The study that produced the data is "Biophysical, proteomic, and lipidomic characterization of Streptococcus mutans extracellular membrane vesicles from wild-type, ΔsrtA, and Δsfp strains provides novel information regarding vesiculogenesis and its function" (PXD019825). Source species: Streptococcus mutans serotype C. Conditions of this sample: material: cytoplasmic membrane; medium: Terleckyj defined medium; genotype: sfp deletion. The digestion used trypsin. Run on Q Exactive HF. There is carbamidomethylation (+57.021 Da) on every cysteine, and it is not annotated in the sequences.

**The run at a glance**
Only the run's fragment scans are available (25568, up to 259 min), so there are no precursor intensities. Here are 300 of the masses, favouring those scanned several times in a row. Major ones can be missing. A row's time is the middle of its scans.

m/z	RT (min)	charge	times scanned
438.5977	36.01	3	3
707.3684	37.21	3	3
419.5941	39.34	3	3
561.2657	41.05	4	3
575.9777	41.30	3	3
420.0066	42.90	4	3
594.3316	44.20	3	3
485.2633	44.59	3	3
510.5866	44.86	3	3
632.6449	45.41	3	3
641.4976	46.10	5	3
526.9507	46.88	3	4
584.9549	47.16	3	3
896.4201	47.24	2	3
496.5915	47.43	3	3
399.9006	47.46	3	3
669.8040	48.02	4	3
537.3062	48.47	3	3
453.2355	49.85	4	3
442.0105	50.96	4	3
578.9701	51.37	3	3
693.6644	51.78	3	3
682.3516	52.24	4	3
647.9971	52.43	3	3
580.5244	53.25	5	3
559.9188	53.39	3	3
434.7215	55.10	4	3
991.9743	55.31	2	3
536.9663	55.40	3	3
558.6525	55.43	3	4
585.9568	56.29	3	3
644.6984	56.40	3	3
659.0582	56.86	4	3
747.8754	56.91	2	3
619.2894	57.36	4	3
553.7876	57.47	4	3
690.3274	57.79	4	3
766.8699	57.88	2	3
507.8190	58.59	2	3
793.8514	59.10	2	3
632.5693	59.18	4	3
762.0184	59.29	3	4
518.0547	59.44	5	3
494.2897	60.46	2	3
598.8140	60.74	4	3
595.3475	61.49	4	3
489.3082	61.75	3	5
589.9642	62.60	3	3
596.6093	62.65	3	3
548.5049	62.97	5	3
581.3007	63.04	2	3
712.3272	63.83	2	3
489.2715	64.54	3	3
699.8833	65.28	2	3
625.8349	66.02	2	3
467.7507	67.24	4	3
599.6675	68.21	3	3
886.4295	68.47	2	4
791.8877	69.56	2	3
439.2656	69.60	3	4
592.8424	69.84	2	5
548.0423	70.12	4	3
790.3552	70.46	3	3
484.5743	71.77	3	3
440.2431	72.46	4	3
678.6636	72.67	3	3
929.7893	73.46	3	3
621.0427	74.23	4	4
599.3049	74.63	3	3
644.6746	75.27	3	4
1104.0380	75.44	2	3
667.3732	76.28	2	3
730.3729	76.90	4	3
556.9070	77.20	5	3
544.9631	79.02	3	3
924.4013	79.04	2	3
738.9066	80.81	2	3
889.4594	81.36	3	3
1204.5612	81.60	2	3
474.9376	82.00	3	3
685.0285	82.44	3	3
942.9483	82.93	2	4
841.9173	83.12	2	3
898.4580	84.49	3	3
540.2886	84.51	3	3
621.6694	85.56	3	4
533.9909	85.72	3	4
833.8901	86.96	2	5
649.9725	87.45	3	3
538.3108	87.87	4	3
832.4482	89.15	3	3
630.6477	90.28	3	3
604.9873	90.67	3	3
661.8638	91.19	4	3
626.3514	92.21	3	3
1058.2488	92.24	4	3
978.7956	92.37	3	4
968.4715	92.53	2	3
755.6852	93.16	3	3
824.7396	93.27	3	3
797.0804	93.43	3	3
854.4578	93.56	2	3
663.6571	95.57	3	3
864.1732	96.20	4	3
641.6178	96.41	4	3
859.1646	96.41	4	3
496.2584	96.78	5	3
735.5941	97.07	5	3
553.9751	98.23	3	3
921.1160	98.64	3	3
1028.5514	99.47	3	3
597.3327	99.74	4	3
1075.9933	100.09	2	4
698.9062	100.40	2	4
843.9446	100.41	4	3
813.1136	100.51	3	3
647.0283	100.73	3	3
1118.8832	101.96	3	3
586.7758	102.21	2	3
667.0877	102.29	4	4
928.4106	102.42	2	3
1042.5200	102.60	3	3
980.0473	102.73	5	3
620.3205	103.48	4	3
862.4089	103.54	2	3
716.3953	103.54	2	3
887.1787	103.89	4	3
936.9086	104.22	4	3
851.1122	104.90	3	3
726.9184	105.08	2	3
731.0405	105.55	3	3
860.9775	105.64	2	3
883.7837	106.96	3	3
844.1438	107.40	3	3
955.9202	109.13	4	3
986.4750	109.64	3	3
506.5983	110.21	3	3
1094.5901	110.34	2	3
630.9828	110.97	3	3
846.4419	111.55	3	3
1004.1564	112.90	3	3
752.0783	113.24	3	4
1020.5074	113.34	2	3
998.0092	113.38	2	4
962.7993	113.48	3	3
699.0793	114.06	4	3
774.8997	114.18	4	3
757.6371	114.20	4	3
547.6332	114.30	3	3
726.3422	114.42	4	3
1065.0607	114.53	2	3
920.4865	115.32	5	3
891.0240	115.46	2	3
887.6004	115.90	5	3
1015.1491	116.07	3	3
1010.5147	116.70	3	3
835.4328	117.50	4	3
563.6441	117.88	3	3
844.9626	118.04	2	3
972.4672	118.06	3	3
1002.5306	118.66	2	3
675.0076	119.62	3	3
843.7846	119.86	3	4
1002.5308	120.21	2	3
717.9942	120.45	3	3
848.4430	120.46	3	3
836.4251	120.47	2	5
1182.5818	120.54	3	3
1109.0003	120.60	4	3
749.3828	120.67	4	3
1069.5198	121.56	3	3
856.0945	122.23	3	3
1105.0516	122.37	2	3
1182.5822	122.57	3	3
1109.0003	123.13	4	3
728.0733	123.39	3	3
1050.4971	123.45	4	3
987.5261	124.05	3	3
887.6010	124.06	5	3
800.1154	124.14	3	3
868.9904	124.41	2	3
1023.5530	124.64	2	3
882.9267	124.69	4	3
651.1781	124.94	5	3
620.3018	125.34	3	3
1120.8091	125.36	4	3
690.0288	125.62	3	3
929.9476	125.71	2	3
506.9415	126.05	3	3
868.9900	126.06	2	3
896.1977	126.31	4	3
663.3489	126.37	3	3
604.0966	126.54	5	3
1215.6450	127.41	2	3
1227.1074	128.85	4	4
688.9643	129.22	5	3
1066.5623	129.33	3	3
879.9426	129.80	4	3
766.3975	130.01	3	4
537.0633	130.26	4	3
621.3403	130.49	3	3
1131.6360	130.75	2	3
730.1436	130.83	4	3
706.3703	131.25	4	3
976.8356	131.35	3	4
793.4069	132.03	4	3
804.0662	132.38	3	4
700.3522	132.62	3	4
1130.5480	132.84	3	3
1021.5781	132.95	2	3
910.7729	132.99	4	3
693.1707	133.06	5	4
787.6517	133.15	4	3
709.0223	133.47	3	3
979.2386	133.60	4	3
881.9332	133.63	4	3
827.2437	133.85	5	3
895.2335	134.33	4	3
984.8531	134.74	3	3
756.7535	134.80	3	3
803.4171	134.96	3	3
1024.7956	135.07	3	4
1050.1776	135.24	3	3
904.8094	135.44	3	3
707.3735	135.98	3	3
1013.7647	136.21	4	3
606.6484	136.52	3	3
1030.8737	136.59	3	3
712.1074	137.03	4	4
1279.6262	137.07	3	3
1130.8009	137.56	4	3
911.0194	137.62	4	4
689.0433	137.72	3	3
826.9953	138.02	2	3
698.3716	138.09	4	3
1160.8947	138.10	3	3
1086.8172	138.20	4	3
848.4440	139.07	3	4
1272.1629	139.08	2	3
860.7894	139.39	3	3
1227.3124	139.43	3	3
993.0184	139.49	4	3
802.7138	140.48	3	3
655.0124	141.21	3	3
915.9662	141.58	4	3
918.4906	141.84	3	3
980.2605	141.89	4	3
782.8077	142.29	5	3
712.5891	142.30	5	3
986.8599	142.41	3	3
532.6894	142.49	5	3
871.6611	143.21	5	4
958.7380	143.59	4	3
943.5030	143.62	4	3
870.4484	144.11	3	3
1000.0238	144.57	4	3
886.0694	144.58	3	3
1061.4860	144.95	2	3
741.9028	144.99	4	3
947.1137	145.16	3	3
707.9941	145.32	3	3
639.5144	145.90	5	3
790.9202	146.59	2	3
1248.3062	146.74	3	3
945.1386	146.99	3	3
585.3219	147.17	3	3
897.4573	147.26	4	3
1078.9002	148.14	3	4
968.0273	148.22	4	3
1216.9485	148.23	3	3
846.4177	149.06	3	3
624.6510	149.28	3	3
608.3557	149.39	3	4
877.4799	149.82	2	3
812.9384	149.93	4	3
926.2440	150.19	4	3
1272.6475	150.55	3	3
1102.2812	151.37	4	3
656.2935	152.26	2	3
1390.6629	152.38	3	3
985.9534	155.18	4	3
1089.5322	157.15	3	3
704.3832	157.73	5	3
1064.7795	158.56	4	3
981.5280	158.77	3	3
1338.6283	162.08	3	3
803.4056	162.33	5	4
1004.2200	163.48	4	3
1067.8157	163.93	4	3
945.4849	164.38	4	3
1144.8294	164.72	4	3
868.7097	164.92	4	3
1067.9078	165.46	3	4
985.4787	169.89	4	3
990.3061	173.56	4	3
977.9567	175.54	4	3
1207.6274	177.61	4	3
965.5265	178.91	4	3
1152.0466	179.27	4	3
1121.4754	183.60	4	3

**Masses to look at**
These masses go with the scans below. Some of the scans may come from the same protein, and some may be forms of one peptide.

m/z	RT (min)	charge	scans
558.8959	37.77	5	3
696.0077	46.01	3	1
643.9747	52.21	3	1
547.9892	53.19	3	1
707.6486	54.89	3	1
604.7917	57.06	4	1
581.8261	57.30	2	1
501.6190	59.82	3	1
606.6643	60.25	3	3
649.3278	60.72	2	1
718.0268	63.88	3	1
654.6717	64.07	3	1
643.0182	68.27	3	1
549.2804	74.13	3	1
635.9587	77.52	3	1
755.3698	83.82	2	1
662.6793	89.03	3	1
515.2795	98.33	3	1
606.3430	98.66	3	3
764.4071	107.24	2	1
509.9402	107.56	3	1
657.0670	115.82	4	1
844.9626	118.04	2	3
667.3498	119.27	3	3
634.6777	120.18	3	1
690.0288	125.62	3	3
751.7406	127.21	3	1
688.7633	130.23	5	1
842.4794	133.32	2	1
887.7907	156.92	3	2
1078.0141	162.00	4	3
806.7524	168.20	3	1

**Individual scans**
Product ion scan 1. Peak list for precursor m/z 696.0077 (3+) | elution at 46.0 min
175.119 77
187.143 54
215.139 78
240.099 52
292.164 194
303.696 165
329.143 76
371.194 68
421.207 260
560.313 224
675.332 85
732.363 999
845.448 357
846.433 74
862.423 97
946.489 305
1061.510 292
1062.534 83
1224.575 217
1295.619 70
Ions assigned: y1+ at 175.119, TL-CO internal at 187.143, TL internal at 215.139, b2+ at 292.164, QEA internal at 329.143, EIQ internal at 371.194, b3+ at 421.207, y4+ at 560.313, y5+ at 675.332, y6+ at 732.363, y7+ at 845.448, b7+ at 862.423, y8+ at 946.489, y9+ at 1061.510, y10+ at 1224.575, y11+ at 1295.619
Matches:
#1 YKEIQEAYDTLGDEQKR: almost certain, 99%
Source protein: Chaperone protein DnaJ (dnaJ, Q8DWH2)

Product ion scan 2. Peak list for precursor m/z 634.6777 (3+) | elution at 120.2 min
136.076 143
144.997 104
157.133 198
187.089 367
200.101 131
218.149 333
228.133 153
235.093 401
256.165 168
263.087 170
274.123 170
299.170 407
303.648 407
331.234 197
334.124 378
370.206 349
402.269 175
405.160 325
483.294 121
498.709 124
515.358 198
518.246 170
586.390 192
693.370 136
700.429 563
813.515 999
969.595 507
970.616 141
Ions assigned: AQ internal at 200.101, y2+ at 218.149, LN internal at 228.133, a2+ at 235.093, AAI internal at 256.165, b2+ at 263.087, MAA internal at 274.123, LNA internal at 299.170, y3+ at 331.234, b3+ at 334.124, NALA internal at 370.206, y4+ at 402.269, b4+ at 405.160, y5+ at 515.358, b5+ at 518.246, y6+ at 586.390, y7+ at 700.429, y8+ at 813.515
Matches:
#1 MMAAIESAQGVLNALAIAK: almost certain, 99%
Source protein: Citrate lyase subunit beta (citE, A0AAX1K3W3)

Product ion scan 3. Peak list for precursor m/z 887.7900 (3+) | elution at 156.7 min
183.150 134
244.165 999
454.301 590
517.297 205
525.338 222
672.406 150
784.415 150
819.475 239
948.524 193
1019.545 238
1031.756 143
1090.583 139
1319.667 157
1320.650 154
Ions assigned: y2+ at 244.165, y4+ at 454.301, y5+ at 525.338, y6+ at 672.406, b7+ at 784.415, y7+ at 819.475, y8+ at 948.524, y9+ at 1019.545, y10+ at 1090.583, y12+ at 1319.667
Matches:
#1 DKNIAEILNMTVNDAAEFFAPIPK: highly likely, 90%
Source protein: UvrABC system protein A (uvrA, P72481)

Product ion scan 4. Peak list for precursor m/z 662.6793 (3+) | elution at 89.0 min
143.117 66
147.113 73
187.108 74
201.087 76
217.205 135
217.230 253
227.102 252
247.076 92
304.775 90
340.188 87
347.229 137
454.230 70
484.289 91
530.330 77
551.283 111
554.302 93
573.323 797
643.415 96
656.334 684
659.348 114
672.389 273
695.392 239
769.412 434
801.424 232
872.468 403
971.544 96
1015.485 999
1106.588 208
Ions assigned: y1+ at 147.113, AE internal at 201.087, PE internal at 227.102, MD internal at 247.076, PEL internal at 340.188, y3+ at 347.229, b4+ at 484.289, y5+ at 573.323, b6+ at 656.334, y6+ at 672.389, b7+ at 769.412, y7+ at 801.424, y8+ at 872.468, y9+ at 971.544, b9+ at 1015.485
Matches:
#1 VRIDGDIMDVAEVPELSK: almost certain, 99%
Source protein: UvrABC system protein A (uvrA, P72481)
Further peaks fit a co-eluting peptide: LVLTHMPPVPPAGIDPDNHLEILR (4+, m/z 661.86): y4+ at 530.330, y5+ at 643.415, b6+ at 695.392, y9+ at 1106.588

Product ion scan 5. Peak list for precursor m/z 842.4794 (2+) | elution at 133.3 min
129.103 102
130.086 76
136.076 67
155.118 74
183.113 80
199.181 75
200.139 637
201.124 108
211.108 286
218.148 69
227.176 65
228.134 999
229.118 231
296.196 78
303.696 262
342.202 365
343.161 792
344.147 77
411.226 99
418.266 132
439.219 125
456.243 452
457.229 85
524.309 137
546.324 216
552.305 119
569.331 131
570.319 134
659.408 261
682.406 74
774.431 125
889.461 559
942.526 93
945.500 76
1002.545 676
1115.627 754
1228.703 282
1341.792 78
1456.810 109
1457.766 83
Ions assigned: y1-H2O+ at 129.103, y1-NH3+ at 130.086, LL-CO internal at 199.181, a2+ at 200.139, y2-NH3+ at 201.124, b2-NH3+ at 211.108, y2+ at 218.148, LL internal at 227.176, b2+ at 228.134, LD internal at 229.118, LDL internal at 342.202, b3+ at 343.161, IDD internal at 344.147, y4+ at 418.266, b4-NH3+ at 439.219, b4+ at 456.243, LIDD internal at 457.229, y5+ at 546.324, b5-NH3+ at 552.305, b5+ at 569.331, y6+ at 659.408, b6+ at 682.406, y7+ at 774.431, y8+ at 889.461, y9+ at 1002.545, y10+ at 1115.627, y11+ at 1228.703, y12+ at 1341.792, y13+ at 1456.810
Matches:
#1 NLDLLLIDDIQSLAK: almost certain, 99%
Source protein: Chromosomal replication initiator protein DnaA (dnaA, Q8DWN9)

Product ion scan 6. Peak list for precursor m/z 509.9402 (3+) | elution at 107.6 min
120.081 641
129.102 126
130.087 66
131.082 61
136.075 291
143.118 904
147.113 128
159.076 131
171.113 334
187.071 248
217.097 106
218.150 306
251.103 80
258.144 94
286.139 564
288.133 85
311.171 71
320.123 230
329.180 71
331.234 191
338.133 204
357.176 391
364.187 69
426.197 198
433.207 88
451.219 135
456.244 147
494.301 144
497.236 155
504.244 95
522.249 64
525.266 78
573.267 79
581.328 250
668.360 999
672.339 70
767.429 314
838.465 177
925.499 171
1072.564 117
Ions assigned: imm(F) at 120.081, y1-H2O+ at 129.102, y1-NH3+ at 130.087, SA-CO internal at 131.082, imm(Y) at 136.075, a2+ at 143.118, y1+ at 147.113, SA internal at 159.076, b2+ at 171.113, DA internal at 187.071, y2+ at 218.150, SY internal at 251.103, a3+ at 258.144, b3+ at 286.139, SSY-H2O internal at 320.123, a4+ at 329.180, y3+ at 331.234, SSY internal at 338.133, b4+ at 357.176, SYL internal at 364.187, DAVF internal at 433.207, SSYL internal at 451.219, b5+ at 456.244, y4+ at 494.301, y5+ at 581.328, y6+ at 668.360, b7-H2O+ at 672.339, y7+ at 767.429, y8+ at 838.465, y9+ at 925.499, y10+ at 1072.564
Matches:
#1 AVDAVFSAVSSYLAK: almost certain, 99%
Source protein: DNA-binding protein HU (hup, Q9XB21)

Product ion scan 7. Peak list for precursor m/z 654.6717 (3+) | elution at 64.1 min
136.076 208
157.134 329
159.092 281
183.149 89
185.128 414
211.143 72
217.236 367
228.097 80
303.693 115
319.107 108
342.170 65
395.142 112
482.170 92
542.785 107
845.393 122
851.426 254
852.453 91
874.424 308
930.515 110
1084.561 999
Ions assigned: imm(Y) at 136.076, a2+ at 157.134, LP-CO internal at 183.149, b2+ at 185.128, LP internal at 211.143, SCA internal at 319.107, SCAY internal at 482.170, y10++ at 542.785, y8+ at 874.424, y10+ at 1084.561
Matches:
#1 IAVSCAYLPLSESSHISK: about even, 60%
#2 another sequence or form: about even, 40%
Source protein: Diadenylate cyclase (cdaA, A0AAX1K476), if the peptide is right

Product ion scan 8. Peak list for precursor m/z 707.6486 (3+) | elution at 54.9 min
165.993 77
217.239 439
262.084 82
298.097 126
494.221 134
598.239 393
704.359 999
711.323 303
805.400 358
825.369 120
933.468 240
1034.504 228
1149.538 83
Ions assigned: NM[Oxidation] internal at 262.084, b2+ at 298.097, y4+ at 494.221, b6+ at 598.239, y6+ at 704.359, b7+ at 711.323, y7+ at 805.400, b8+ at 825.369, y8+ at 933.468, y9+ at 1034.504, y10+ at 1149.538
Matches:
#1 CHGSGVINM[Oxidation]DTQTPLGMMR: almost certain, 99%
Source protein: Chaperone protein DnaJ (dnaJ, Q8DWH2)

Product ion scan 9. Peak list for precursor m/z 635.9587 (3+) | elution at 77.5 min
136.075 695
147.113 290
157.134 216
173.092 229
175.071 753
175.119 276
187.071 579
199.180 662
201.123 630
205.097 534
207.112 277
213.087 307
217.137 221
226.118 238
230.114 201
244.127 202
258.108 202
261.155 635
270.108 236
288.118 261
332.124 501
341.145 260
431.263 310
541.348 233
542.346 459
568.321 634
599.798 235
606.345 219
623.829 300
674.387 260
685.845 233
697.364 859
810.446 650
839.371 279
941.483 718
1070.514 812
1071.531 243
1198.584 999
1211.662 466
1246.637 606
Ions assigned: y1+ at 147.113, TA internal at 173.092, a2+ at 175.071, GE internal at 187.071, FG internal at 205.097, TAG internal at 230.114, y2-NH3+ at 244.127, GAE internal at 258.108, y2+ at 261.155, GET-H2O internal at 270.108, GET internal at 288.118, b3-H2O+ at 332.124, y4+ at 431.263, y5+ at 568.321, y11++ at 599.798, y13++ at 685.845, y6+ at 697.364, y7+ at 810.446, y8+ at 941.483, y9+ at 1070.514, y11+ at 1198.584
Matches:
#1 DSFGETAGAEMIEHAVNK: almost certain, 99%
Source protein: 3-isopropylmalate dehydrogenase (leuB, Q8DTG3)

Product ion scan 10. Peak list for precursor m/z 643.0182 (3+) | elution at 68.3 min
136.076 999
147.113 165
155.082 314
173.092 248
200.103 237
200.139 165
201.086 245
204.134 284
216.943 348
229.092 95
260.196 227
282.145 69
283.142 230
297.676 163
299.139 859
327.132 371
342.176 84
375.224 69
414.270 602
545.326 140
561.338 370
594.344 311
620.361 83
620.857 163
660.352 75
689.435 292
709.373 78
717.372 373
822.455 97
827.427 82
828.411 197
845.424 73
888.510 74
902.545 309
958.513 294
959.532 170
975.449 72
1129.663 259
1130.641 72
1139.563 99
Ions assigned: y1+ at 147.113, b3+ at 200.103, y2+ at 204.134, NNL internal at 342.176, y4+ at 414.270, y5+ at 561.338, y11-NH3++ at 620.857, y6+ at 689.435, y8+ at 902.545, y10+ at 1129.663
Matches:
#1 GAAENNLQNINVKFPLGK: almost certain, 99%
Source protein: UvrABC system protein A (uvrA, P72481)

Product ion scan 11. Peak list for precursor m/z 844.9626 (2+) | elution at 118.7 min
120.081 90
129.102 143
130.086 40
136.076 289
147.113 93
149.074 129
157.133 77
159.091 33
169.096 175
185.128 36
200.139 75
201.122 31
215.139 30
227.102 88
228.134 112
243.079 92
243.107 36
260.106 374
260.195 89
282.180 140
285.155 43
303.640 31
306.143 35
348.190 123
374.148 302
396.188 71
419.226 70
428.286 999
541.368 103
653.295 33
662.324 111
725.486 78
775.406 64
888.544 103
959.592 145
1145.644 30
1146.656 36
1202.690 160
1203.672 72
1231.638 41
Ions assigned: y1-H2O+ at 129.102, y1-NH3+ at 130.086, imm(Y) at 136.076, y1+ at 147.113, AL-CO internal at 157.133, imm(W) at 159.091, PA internal at 169.096, AL internal at 185.128, NL-CO internal at 200.139, NL internal at 228.134, b2-NH3+ at 243.079, QN internal at 243.107, b2+ at 260.106, y2+ at 260.195, IPA internal at 282.180, NLG internal at 285.155, AYA internal at 306.143, YAL internal at 348.190, b3+ at 374.148, AYAL internal at 419.226, y4+ at 428.286, y5+ at 541.368, y7+ at 725.486, y8+ at 888.544, y9+ at 959.592, y11+ at 1202.690
Matches:
#1 MQNLGWAYALIPAIK: almost certain, 99%
Source protein: PTS mannose/fructose/sorbose transporter family subunit IID (IGS65_009085, A0AAX1K2R3)

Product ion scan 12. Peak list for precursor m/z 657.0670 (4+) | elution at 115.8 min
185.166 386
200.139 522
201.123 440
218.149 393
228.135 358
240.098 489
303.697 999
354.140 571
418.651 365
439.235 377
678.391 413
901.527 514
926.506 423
Ions assigned: y2-H2O+ at 200.139, y2-NH3+ at 201.123, y2+ at 218.149, NI internal at 228.135, b2-H2O+ at 240.098, b3-H2O+ at 354.140, y6+ at 678.391, y8+ at 926.506
Matches:
#1 EQNIDITHFEDDLETFKNAFAK: about even, 60%
#2 another sequence or form: about even, 40%
Source protein: Serine/threonine-protein kinase MRCK beta (SMU_1158c, Q8DU01), if the peptide is right

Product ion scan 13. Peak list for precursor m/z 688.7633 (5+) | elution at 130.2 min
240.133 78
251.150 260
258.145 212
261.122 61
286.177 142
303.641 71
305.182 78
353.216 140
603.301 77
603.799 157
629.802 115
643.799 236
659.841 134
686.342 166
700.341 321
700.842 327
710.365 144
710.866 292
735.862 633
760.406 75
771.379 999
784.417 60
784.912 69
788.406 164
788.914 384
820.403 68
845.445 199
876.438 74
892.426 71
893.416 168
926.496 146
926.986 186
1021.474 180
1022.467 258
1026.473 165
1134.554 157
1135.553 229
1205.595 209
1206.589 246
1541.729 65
Ions assigned: AAP internal at 240.133, b2+ at 251.150, EK internal at 258.145, PY internal at 261.122, TLA internal at 286.177, y3+ at 305.182, IAAP internal at 353.216, y11++ at 603.301, b10++ at 643.799, y12++ at 659.841, b11++ at 700.341, b11++ isotope at 700.842, y13++ at 710.365, b12++ at 735.862, b13++ at 771.379, y15++ at 788.406, b15++ at 876.438, y8+ at 892.426, y9+ at 1021.474, b8+ at 1026.473, y10+ at 1134.554, y11+ at 1205.595, y11+ isotope at 1206.589, b13+ at 1541.729
Matches:
#1 HLEFFNTHPYIAAPILGVTLALEEEKSNGTK: almost certain, 99%
Source protein: PTS mannose/fructose/sorbose transporter family subunit IID (IGS65_009085, A0AAX1K2R3)

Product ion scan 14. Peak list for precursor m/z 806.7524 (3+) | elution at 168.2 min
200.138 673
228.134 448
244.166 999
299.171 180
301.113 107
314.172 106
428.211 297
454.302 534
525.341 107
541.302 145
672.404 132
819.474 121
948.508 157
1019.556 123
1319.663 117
Relative to scan 3, the neutral mass is about 243.11 Da lighter. Shared peaks include scan 3's y2+, y4+, y5+, y6+, y7+, y8+, y9+ and y12+. Moved by the same mass: scan 3's b7+ to 541.302 (b5+ here).
Ions assigned: a2+ at 200.138, b2+ at 228.134, y2+ at 244.166, b3+ at 299.171, NDA internal at 301.113, IAE internal at 314.172, b4+ at 428.211, y4+ at 454.302, y5+ at 525.341, b5+ at 541.302, y6+ at 672.404, y7+ at 819.474, y8+ at 948.508, y9+ at 1019.556, y12+ at 1319.663
Matches:
#1 NIAEILNMTVNDAAEFFAPIPK: almost certain, 99%
Source protein: UvrABC system protein A (uvrA, P72481)

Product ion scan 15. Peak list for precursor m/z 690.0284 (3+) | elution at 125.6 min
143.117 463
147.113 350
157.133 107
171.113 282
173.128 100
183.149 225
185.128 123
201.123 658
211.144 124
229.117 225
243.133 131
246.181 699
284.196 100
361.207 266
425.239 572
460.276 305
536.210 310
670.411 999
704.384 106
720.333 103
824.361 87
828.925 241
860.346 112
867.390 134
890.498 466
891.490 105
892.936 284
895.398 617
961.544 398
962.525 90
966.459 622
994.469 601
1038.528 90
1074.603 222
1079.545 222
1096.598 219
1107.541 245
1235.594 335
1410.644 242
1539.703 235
Ions assigned: none
Matches: no reliable match

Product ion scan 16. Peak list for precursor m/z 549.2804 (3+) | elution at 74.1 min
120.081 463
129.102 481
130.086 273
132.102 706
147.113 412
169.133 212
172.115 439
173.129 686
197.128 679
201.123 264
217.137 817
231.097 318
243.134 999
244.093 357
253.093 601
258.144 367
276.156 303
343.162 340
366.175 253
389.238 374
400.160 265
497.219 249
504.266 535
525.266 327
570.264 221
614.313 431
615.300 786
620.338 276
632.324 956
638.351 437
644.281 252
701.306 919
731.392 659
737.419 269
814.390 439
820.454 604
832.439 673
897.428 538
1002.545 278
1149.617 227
Ions assigned: imm(F) at 120.081, y1-H2O+ at 129.102, y1-NH3+ at 130.086, y1+ at 147.113, TV-CO internal at 173.129, TV internal at 201.123, a2+ at 217.137, LE internal at 243.134, QD internal at 244.093, DH internal at 253.093, y2-H2O+ at 258.144, y2+ at 276.156, VQD internal at 343.162, IDH internal at 366.175, y3+ at 389.238, DHF internal at 400.160, b4+ at 497.219, y4+ at 504.266, y5-H2O+ at 614.313, y5-NH3+ at 615.300, y5+ at 632.324, b5+ at 644.281, b6+ at 701.306, y6+ at 731.392, b7+ at 814.390, y7+ at 832.439, b8-H2O+ at 897.428, y9+ at 1002.545, y10+ at 1149.617
Matches:
#1 MIDHFGITVQDLEK: almost certain, 99%
Source protein: VOC domain-containing protein (SMU_1681c, Q8DSS8)

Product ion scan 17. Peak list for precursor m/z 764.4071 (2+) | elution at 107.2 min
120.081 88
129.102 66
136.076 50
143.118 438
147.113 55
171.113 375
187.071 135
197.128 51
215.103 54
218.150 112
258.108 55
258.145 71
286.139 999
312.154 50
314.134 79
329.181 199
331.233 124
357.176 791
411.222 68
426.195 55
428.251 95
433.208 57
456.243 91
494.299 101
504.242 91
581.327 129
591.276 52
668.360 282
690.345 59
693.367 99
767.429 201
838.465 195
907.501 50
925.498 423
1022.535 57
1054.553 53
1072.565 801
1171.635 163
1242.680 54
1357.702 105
The same neutral mass as scan 6, in a different charge state and at about the same time. Shared peaks include that scan's y3+, y4+, y5+, y6+, y7+, y8+, y9+ and y10+.
Ions assigned: imm(F) at 120.081, y1-H2O+ at 129.102, imm(Y) at 136.076, a2+ at 143.118, y1+ at 147.113, b2+ at 171.113, DA internal at 187.071, VD internal at 215.103, y2+ at 218.150, a3+ at 258.145, b3+ at 286.139, a4+ at 329.181, y3+ at 331.233, b4+ at 357.176, y8-NH3++ at 411.222, a5+ at 428.251, DAVF internal at 433.208, b5+ at 456.243, y4+ at 494.299, y5+ at 581.327, y6+ at 668.360, b7+ at 690.345, y7+ at 767.429, y8+ at 838.465, y9+ at 925.498, y10-H2O+ at 1054.553, y10+ at 1072.565, y11+ at 1171.635, y12+ at 1242.680, y13+ at 1357.702
Matches:
#1 AVDAVFSAVSSYLAK: almost certain, 99%
Source protein: DNA-binding protein HU (hup, Q9XB21)

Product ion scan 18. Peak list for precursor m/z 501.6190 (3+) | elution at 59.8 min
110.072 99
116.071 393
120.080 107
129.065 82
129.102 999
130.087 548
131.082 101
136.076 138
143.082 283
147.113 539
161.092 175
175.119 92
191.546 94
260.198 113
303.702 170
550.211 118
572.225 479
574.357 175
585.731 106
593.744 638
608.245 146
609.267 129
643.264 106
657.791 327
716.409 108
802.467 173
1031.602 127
Ions assigned: b2+ at 129.065, y1-H2O+ at 129.102, y1-NH3+ at 130.087, y1+ at 147.113, y2+ at 260.198, y6+ at 574.357, y14++ at 716.409, y8+ at 802.467, y10+ at 1031.602
Matches:
#1 AGTEITKDLSGGILK: almost certain, 99%
Source protein: PTS mannose/fructose/sorbose transporter family subunit IID (IGS65_009085, A0AAX1K2R3)

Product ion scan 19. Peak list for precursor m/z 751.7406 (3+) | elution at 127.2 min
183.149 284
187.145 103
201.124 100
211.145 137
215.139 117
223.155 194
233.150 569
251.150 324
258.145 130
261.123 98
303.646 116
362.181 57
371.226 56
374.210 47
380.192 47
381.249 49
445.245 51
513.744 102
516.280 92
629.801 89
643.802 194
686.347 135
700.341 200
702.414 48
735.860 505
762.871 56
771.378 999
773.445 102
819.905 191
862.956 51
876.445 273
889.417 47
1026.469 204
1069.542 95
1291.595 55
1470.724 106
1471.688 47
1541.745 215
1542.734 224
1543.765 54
Against scan 13, the neutral mass is about 1186.58 Da lighter. The peaks in common include that scan's b2+, b8+, b10++, b11++, b12++, b13+, b13++ and b15++.
Ions assigned: PI-CO internal at 183.149, VT internal at 201.124, PI internal at 211.145, y2-H2O+ at 215.139, a2+ at 223.155, y2+ at 233.150, b2+ at 251.150, GVT internal at 258.145, PY internal at 261.123, b3-H2O+ at 362.181, y4-H2O+ at 371.226, b3+ at 380.192, PILG internal at 381.249, PYIA internal at 445.245, b8++ at 513.744, PYIAA internal at 516.280, b10++ at 643.802, b11++ at 700.341, b12++ at 735.860, b13-NH3++ at 762.871, b13++ at 771.378, b14++ at 819.905, b15++ at 876.445, b7+ at 889.417, b8+ at 1026.469, b12+ at 1470.724, b13+ at 1541.745
Matches:
#1 HLEFFNTHPYIAAPILGVTL: almost certain, 99%
Source protein: PTS mannose/fructose/sorbose transporter family subunit IID (IGS65_009085, A0AAX1K2R3)

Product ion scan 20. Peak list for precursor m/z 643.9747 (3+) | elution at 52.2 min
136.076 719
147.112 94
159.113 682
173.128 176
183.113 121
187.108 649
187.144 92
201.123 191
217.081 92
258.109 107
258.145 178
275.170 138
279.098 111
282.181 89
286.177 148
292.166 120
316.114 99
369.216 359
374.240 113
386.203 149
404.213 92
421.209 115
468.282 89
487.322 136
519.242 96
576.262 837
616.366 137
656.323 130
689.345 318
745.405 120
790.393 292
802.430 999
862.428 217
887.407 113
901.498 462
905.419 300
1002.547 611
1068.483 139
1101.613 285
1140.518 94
Compared with scan 1, the neutral mass is about 156.10 Da lighter. Shared peaks include that scan's b2+, b3+ and b7+. Shifted by that mass: scan 1's y4+ to 404.213 (y3+ here), y5+ to 519.242 (y4+ here), y6+ to 576.262 (y5+ here), y7+ to 689.345 (y6+ here), y8+ to 790.393 (y7+ here).
Ions assigned: imm(Y) at 136.076, y1+ at 147.112, DT internal at 217.081, QE internal at 258.109, y2-NH3+ at 258.145, y2+ at 275.170, YD internal at 279.098, b2+ at 292.166, y3-H2O+ at 386.203, y3+ at 404.213, b3+ at 421.209, y4+ at 519.242, y5+ at 576.262, y6+ at 689.345, y7+ at 790.393, b7+ at 862.428, y8-H2O+ at 887.407, y8+ at 905.419, y9+ at 1068.483, b9+ at 1140.518
Matches:
#1 YKEIQEAYDTLGDEQK: almost certain, 99%
Source protein: Chaperone protein DnaJ (dnaJ, Q8DWH2)
Further peaks fit a co-eluting peptide: SVVTVGEEIQVK (2+, m/z 644.36): b2+ at 187.108, b3+ at 286.177, y3+ at 374.240, y4+ at 487.322, y5+ at 616.366, y6+ at 745.405, y7+ at 802.430, y8+ at 901.498, y9+ at 1002.547, y10+ at 1101.613

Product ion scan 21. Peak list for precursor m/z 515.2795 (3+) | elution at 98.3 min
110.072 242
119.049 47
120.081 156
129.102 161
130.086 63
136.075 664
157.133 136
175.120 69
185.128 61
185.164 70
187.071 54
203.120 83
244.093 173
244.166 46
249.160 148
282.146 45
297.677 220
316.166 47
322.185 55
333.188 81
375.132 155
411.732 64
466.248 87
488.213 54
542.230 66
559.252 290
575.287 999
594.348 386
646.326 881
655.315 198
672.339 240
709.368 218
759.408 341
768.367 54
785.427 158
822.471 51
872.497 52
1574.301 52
Ions assigned: LA-CO internal at 157.133, y1+ at 175.120, LA internal at 185.128, b2+ at 244.093, y3-NH3+ at 316.166, y3+ at 333.188, b3+ at 375.132, b4+ at 488.213, b5-NH3+ at 542.230, b5+ at 559.252, y6+ at 575.287, y7+ at 646.326, b6-NH3+ at 655.315, b6+ at 672.339, y8+ at 759.408, b7+ at 785.427, y9+ at 872.497
Matches:
#1 NEMLALILAGGQGTR: almost certain, 99%
Source protein: Glucose-1-phosphate adenylyltransferase (glgC, Q8DT53)

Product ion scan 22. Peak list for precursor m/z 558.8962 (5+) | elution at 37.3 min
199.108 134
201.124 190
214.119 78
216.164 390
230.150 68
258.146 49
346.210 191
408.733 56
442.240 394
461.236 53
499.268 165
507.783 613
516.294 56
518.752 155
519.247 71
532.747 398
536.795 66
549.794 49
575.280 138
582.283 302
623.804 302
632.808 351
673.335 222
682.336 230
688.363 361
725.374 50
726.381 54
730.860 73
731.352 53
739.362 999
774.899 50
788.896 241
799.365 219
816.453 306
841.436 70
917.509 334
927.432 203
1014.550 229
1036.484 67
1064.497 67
Ions assigned: TP internal at 199.108, VT internal at 201.124, VN internal at 214.119, TK internal at 230.150, y2-NH3+ at 258.146, y3+ at 346.210, y7++ at 408.733, b4+ at 442.240, y4+ at 461.236, b5+ at 499.268, y9++ at 507.783, b10++ at 532.747, y10-NH3++ at 549.794, y5+ at 575.280, b11++ at 582.283, b12-H2O++ at 623.804, b12++ at 632.808, b13-H2O++ at 673.335, b13++ at 682.336, y6+ at 688.363, b14-NH3++ at 730.860, b14++ at 739.362, b15++ at 788.896, b8+ at 799.365, y7+ at 816.453, y8+ at 917.509, b9+ at 927.432, y9+ at 1014.550, b10+ at 1064.497
Matches:
#1 LRGN[Deamidated]GQGDQHVTVNVVTPTKLNDAQK: highly likely, 95%
Source protein: Chaperone protein DnaJ (dnaJ, Q8DWH2)

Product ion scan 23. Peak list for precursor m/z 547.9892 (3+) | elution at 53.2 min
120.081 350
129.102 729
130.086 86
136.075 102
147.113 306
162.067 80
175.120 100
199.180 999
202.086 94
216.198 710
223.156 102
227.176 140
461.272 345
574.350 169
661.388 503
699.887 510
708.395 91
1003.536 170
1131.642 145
Ions assigned: y1-H2O+ at 129.102, y1-NH3+ at 130.086, y1+ at 147.113, a2+ at 199.180, b2+ at 227.176, y4+ at 461.272, y5+ at 574.350, y6+ at 661.388, y13-NH3++ at 699.887, y13++ at 708.395, y9+ at 1003.536, y10+ at 1131.642
Matches:
#1 ILQGVKDNLSLTNVK: almost certain, 99%
Source protein: PTS mannose/fructose/sorbose transporter family subunit IID (IGS65_009085, A0AAX1K2R3)

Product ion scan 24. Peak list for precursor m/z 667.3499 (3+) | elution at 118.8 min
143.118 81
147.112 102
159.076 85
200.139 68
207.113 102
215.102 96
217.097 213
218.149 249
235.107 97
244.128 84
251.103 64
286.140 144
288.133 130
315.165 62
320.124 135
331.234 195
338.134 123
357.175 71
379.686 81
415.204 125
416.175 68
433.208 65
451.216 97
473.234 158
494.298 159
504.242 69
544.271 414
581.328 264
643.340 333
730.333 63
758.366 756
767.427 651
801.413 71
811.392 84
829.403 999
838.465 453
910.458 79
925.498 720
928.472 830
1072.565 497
Against scan 17, the neutral mass is about 472.23 Da heavier. Shared peaks include scan 17's y2+, y3+, y4+, y5+, y7+, y8+, y9+ and y10+. Moved by the same mass: that scan's b2+ to 643.340 (b7+ here), b3+ to 758.366 (b8+ here), b4+ to 829.403 (b9+ here), b5+ to 928.472 (b10+ here).
Ions assigned: y1+ at 147.112, SA internal at 159.076, y2-H2O+ at 200.139, FS-CO internal at 207.113, VD internal at 215.102, FS-H2O internal at 217.097, y2+ at 218.149, FS internal at 235.107, b2+ at 244.128, SY internal at 251.103, AVD internal at 286.140, SSY-H2O internal at 320.124, y3+ at 331.234, SSY internal at 338.134, AAVD internal at 357.175, b8++ at 379.686, b9++ at 415.204, DAVF internal at 433.208, SSYL internal at 451.216, b5+ at 473.234, y4+ at 494.298, b6+ at 544.271, y5+ at 581.328, b7+ at 643.340, b8+ at 758.366, y7+ at 767.427, a9+ at 801.413, b9-H2O+ at 811.392, b9+ at 829.403, y8+ at 838.465, b10-H2O+ at 910.458, y9+ at 925.498, b10+ at 928.472, y10+ at 1072.565
Matches:
#1 KDSAAAVDAVFSAVSSYLAK: almost certain, 99%
Source protein: DNA-binding protein HU (hup, Q9XB21)

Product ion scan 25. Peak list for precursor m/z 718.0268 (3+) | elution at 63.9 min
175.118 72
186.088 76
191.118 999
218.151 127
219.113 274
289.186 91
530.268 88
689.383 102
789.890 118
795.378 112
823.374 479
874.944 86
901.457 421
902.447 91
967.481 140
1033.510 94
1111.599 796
Ions assigned: GGA internal at 186.088, a2+ at 191.118, y2+ at 218.151, b2+ at 219.113, y3+ at 289.186, y7+ at 689.383, y16++ at 789.890, y18++ at 874.944, y9+ at 901.457, y21++ at 967.481, y11+ at 1111.599
Matches:
#1 AFGGAGIDASGHPLPDDTLAAAK: highly likely, 90%
Source protein: 3-isopropylmalate dehydrogenase (leuB, Q8DTG3)

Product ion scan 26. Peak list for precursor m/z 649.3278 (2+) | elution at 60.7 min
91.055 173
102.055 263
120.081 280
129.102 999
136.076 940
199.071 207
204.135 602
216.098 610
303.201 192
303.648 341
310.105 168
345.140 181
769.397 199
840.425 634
Ions assigned: imm(E) at 102.055, imm(F) at 120.081, y1-H2O+ at 129.102, b2-NH3+ at 199.071, y2+ at 204.135, b2+ at 216.098, y3+ at 303.201, b3+ at 345.140, y7+ at 769.397, y8+ at 840.425
Matches:
#1 QSELASMTFVGK: almost certain, 99%
Source protein: Nucleoid-associated protein SMU_394c (SMU_394c, Q8DVS3)

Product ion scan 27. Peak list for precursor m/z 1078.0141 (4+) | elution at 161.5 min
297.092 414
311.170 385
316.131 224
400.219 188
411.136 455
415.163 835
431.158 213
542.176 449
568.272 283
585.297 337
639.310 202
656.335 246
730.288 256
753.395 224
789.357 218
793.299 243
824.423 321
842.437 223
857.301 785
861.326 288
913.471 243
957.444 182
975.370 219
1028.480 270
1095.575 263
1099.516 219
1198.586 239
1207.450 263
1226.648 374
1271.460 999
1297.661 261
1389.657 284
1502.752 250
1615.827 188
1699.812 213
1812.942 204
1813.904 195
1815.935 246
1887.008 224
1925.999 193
Ions assigned: none
Matches: not identified

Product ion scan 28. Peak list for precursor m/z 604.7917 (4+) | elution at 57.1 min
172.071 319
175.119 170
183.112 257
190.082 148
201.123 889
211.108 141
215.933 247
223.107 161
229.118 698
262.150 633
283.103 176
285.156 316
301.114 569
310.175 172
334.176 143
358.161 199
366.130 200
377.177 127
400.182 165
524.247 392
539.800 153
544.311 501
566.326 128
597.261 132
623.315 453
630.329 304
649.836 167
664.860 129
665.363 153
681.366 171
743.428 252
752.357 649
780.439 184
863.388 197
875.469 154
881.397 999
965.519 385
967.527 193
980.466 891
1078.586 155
Ions assigned: y1+ at 175.119, y2+ at 262.150, y7++ at 400.182, y5+ at 597.261
Matches:
#1 THYNLTAPTVKFDETTGDYSR: about even, 60%
#2 another sequence or form: about even, 40%
Source protein: Large ribosomal subunit protein bL32 (rpmF, Q8DRV7), if the peptide is right
Further peaks fit a co-eluting peptide: DGQVIGYLGQVHPQTAK (3+, m/z 604.32): b3+ at 301.114, y5+ at 544.311, y6+ at 681.366, y7+ at 780.439, y9+ at 965.519

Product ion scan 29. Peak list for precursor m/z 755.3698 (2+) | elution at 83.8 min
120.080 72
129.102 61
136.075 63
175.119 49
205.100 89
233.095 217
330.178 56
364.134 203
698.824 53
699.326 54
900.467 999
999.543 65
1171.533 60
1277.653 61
Ions assigned: imm(F) at 120.080, y1+ at 175.119, a2+ at 205.100, b2+ at 233.095, b3+ at 364.134, y9+ at 900.467, y10+ at 999.543, y12+ at 1277.653
Matches:
#1 TMMFVPGANAAMLR: highly likely, 90%
Source protein: Citrate lyase subunit beta (citE, A0AAX1K3W3)

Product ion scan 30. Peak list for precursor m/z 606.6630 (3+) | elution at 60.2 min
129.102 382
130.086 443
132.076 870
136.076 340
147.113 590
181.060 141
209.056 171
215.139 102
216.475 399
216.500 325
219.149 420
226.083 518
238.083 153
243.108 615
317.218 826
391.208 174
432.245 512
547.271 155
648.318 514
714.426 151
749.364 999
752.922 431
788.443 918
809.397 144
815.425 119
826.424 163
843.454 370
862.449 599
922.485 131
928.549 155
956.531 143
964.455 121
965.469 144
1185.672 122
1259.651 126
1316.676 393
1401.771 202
Ions assigned: imm(Y) at 136.076, b2-NH3+ at 226.083, b2+ at 243.108, y13++ at 752.922, y14++ at 788.443, b12+ at 1316.676
Matches:
#1 QNAYLEAELGVKVIDR: about even, 40%
#2 another sequence or form: about even, 60%
Source protein: GTPase HflX (hflX, A0AAX1K311), if the peptide is right

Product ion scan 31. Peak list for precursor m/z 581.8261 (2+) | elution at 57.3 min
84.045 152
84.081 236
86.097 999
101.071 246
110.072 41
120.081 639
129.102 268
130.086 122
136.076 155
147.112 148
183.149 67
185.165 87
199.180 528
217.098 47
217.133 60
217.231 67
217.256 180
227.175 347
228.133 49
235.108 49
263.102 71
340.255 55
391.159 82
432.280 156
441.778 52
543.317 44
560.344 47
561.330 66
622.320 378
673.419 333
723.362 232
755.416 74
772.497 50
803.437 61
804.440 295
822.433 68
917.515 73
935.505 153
Ions assigned: imm(Q-NH3) at 84.045, imm(K-NH3) at 84.081, imm(L/I) at 86.097, imm(Q) at 101.071, imm(F) at 120.081, y1-H2O+ at 129.102, y1-NH3+ at 130.086, y1+ at 147.112, QV internal at 228.133, a2+ at 235.108, b2+ at 263.102, b3+ at 391.159, y4+ at 432.280, y8-H2O++ at 441.778, y5-NH3+ at 543.317, y5+ at 560.344, y6+ at 673.419, y7+ at 772.497
Matches:
#1 FDQVLQTALK: almost certain, 99%
Source protein: Alpha-acetolactate synthase (alsS, Q8DTA6)

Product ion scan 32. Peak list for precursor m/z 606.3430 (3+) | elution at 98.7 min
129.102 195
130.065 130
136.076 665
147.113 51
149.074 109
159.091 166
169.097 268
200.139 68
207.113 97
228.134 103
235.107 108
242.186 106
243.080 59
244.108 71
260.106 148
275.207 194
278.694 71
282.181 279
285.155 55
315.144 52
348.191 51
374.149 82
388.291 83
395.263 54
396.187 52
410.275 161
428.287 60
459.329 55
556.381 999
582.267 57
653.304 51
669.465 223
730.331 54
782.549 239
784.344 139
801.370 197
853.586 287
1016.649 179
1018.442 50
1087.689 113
Compared with scan 11, the neutral mass is about 128.10 Da heavier. Shared peaks include that scan's b2+, b3+ and y1+. Shifted by that mass: that scan's y2+ to 388.291 (y3+ here), y4+ to 556.381 (y5+ here), y5+ to 669.465 (y6+ here), y7+ to 853.586 (y8+ here), y8+ to 1016.649 (y9+ here).
Ions assigned: y1-H2O+ at 129.102, imm(Y) at 136.076, y1+ at 147.113, imm(W) at 159.091, PA internal at 169.097, NL-CO internal at 200.139, AY-CO internal at 207.113, NL internal at 228.134, AY internal at 235.107, IK internal at 242.186, b2-NH3+ at 243.080, GW internal at 244.108, b2+ at 260.106, y2+ at 275.207, y5++ at 278.694, IPA internal at 282.181, NLG internal at 285.155, GWA internal at 315.144, YAL internal at 348.191, b3+ at 374.149, y3+ at 388.291, ALIP internal at 395.263, PAIK internal at 410.275, y4+ at 459.329, y5+ at 556.381, y6+ at 669.465, b6+ at 730.331, y7+ at 782.549, b7-NH3+ at 784.344, b7+ at 801.370, y8+ at 853.586, y9+ at 1016.649, b9-NH3+ at 1018.442, y10+ at 1087.689
Matches:
#1 MQNLGWAYALIPAIKK: almost certain, 99%
Source protein: PTS mannose/fructose/sorbose transporter family subunit IID (IGS65_009085, A0AAX1K2R3)

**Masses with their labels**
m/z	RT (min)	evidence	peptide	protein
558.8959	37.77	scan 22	LRGN[Deamidated]GQGDQHVTVNVVTPTKLNDAQK	dnaJ
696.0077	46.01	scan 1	YKEIQEAYDTLGDEQKR	dnaJ
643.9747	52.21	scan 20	YKEIQEAYDTLGDEQK	dnaJ
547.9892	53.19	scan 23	ILQGVKDNLSLTNVK	PTS mannose/fructose/sorbose transporter family subunit IID (A0AAX1K2R3)
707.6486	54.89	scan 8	CHGSGVINM[Oxidation]DTQTPLGMMR	dnaJ
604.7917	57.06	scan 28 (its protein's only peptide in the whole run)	THYNLTAPTVKFDETTGDYSR (uncertain)	rpmF, if the peptide is right (rests on one peptide)
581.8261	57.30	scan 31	FDQVLQTALK	alsS
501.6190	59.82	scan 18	AGTEITKDLSGGILK	PTS mannose/fructose/sorbose transporter family subunit IID (A0AAX1K2R3)
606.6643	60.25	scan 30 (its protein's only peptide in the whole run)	QNAYLEAELGVKVIDR (only a guess)	hflX, if the peptide is right (rests on one peptide)
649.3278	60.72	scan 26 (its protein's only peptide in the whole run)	QSELASMTFVGK	SMU_394c (rests on one peptide)
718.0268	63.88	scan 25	AFGGAGIDASGHPLPDDTLAAAK	leuB
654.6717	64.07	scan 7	IAVSCAYLPLSESSHISK (uncertain)	cdaA, if the peptide is right
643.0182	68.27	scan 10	GAAENNLQNINVKFPLGK	uvrA
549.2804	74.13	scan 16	MIDHFGITVQDLEK	VOC domain-containing protein (Q8DSS8)
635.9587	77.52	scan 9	DSFGETAGAEMIEHAVNK	leuB
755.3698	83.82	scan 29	TMMFVPGANAAMLR	citE
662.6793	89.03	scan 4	VRIDGDIMDVAEVPELSK	uvrA
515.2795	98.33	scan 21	NEMLALILAGGQGTR	glgC
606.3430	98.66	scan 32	MQNLGWAYALIPAIKK	PTS mannose/fructose/sorbose transporter family subunit IID (A0AAX1K2R3)
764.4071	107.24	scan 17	AVDAVFSAVSSYLAK	hup
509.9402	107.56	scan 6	AVDAVFSAVSSYLAK	hup
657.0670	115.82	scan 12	EQNIDITHFEDDLETFKNAFAK (uncertain)	Serine/threonine-protein kinase MRCK beta (Q8DU01), if the peptide is right
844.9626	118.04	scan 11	MQNLGWAYALIPAIK	PTS mannose/fructose/sorbose transporter family subunit IID (A0AAX1K2R3)
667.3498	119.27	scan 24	KDSAAAVDAVFSAVSSYLAK	hup
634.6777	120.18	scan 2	MMAAIESAQGVLNALAIAK	citE
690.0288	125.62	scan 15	no label	-
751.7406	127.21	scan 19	HLEFFNTHPYIAAPILGVTL	PTS mannose/fructose/sorbose transporter family subunit IID (A0AAX1K2R3)
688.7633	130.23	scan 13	HLEFFNTHPYIAAPILGVTLALEEEKSNGTK	PTS mannose/fructose/sorbose transporter family subunit IID (A0AAX1K2R3)
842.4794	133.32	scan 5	NLDLLLIDDIQSLAK	dnaA
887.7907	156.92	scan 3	DKNIAEILNMTVNDAAEFFAPIPK	uvrA
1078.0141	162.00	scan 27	no label	-
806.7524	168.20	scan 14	NIAEILNMTVNDAAEFFAPIPK	uvrA

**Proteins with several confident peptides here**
- Scans 1, 8, 20 and 22: 4 peptides of Chaperone protein DnaJ (dnaJ, Q8DWH2). These scans cover residues 46-62, 166-184 and 319-344 of its 377 residues.
- Scans 2 and 29: 2 peptides of Citrate lyase subunit beta (citE, A0AAX1K3W3). These scans cover residues 7-20 and 124-142 of its 300 residues.
- Scans 3, 4, 10 and 14: 4 peptides of UvrABC system protein A (uvrA, P72481). These scans cover residues 178-195, 618-635 and 782-805 of its 943 residues.
- Scans 6, 17 and 24: 2 peptides of DNA-binding protein HU (hup, Q9XB21). These scans cover residues 20-39 of its 91 residues.
- Scans 9 and 25: 2 peptides of 3-isopropylmalate dehydrogenase (leuB, Q8DTG3). These scans cover residues 41-63 and 299-316 of its 344 residues.
- Scans 11, 13, 18, 19, 23 and 32: 6 peptides of PTS mannose/fructose/sorbose transporter family subunit IID (IGS65_009085, A0AAX1K2R3). These scans cover residues 31-46, 61-91, 165-179 and 240-254 of its 308 residues.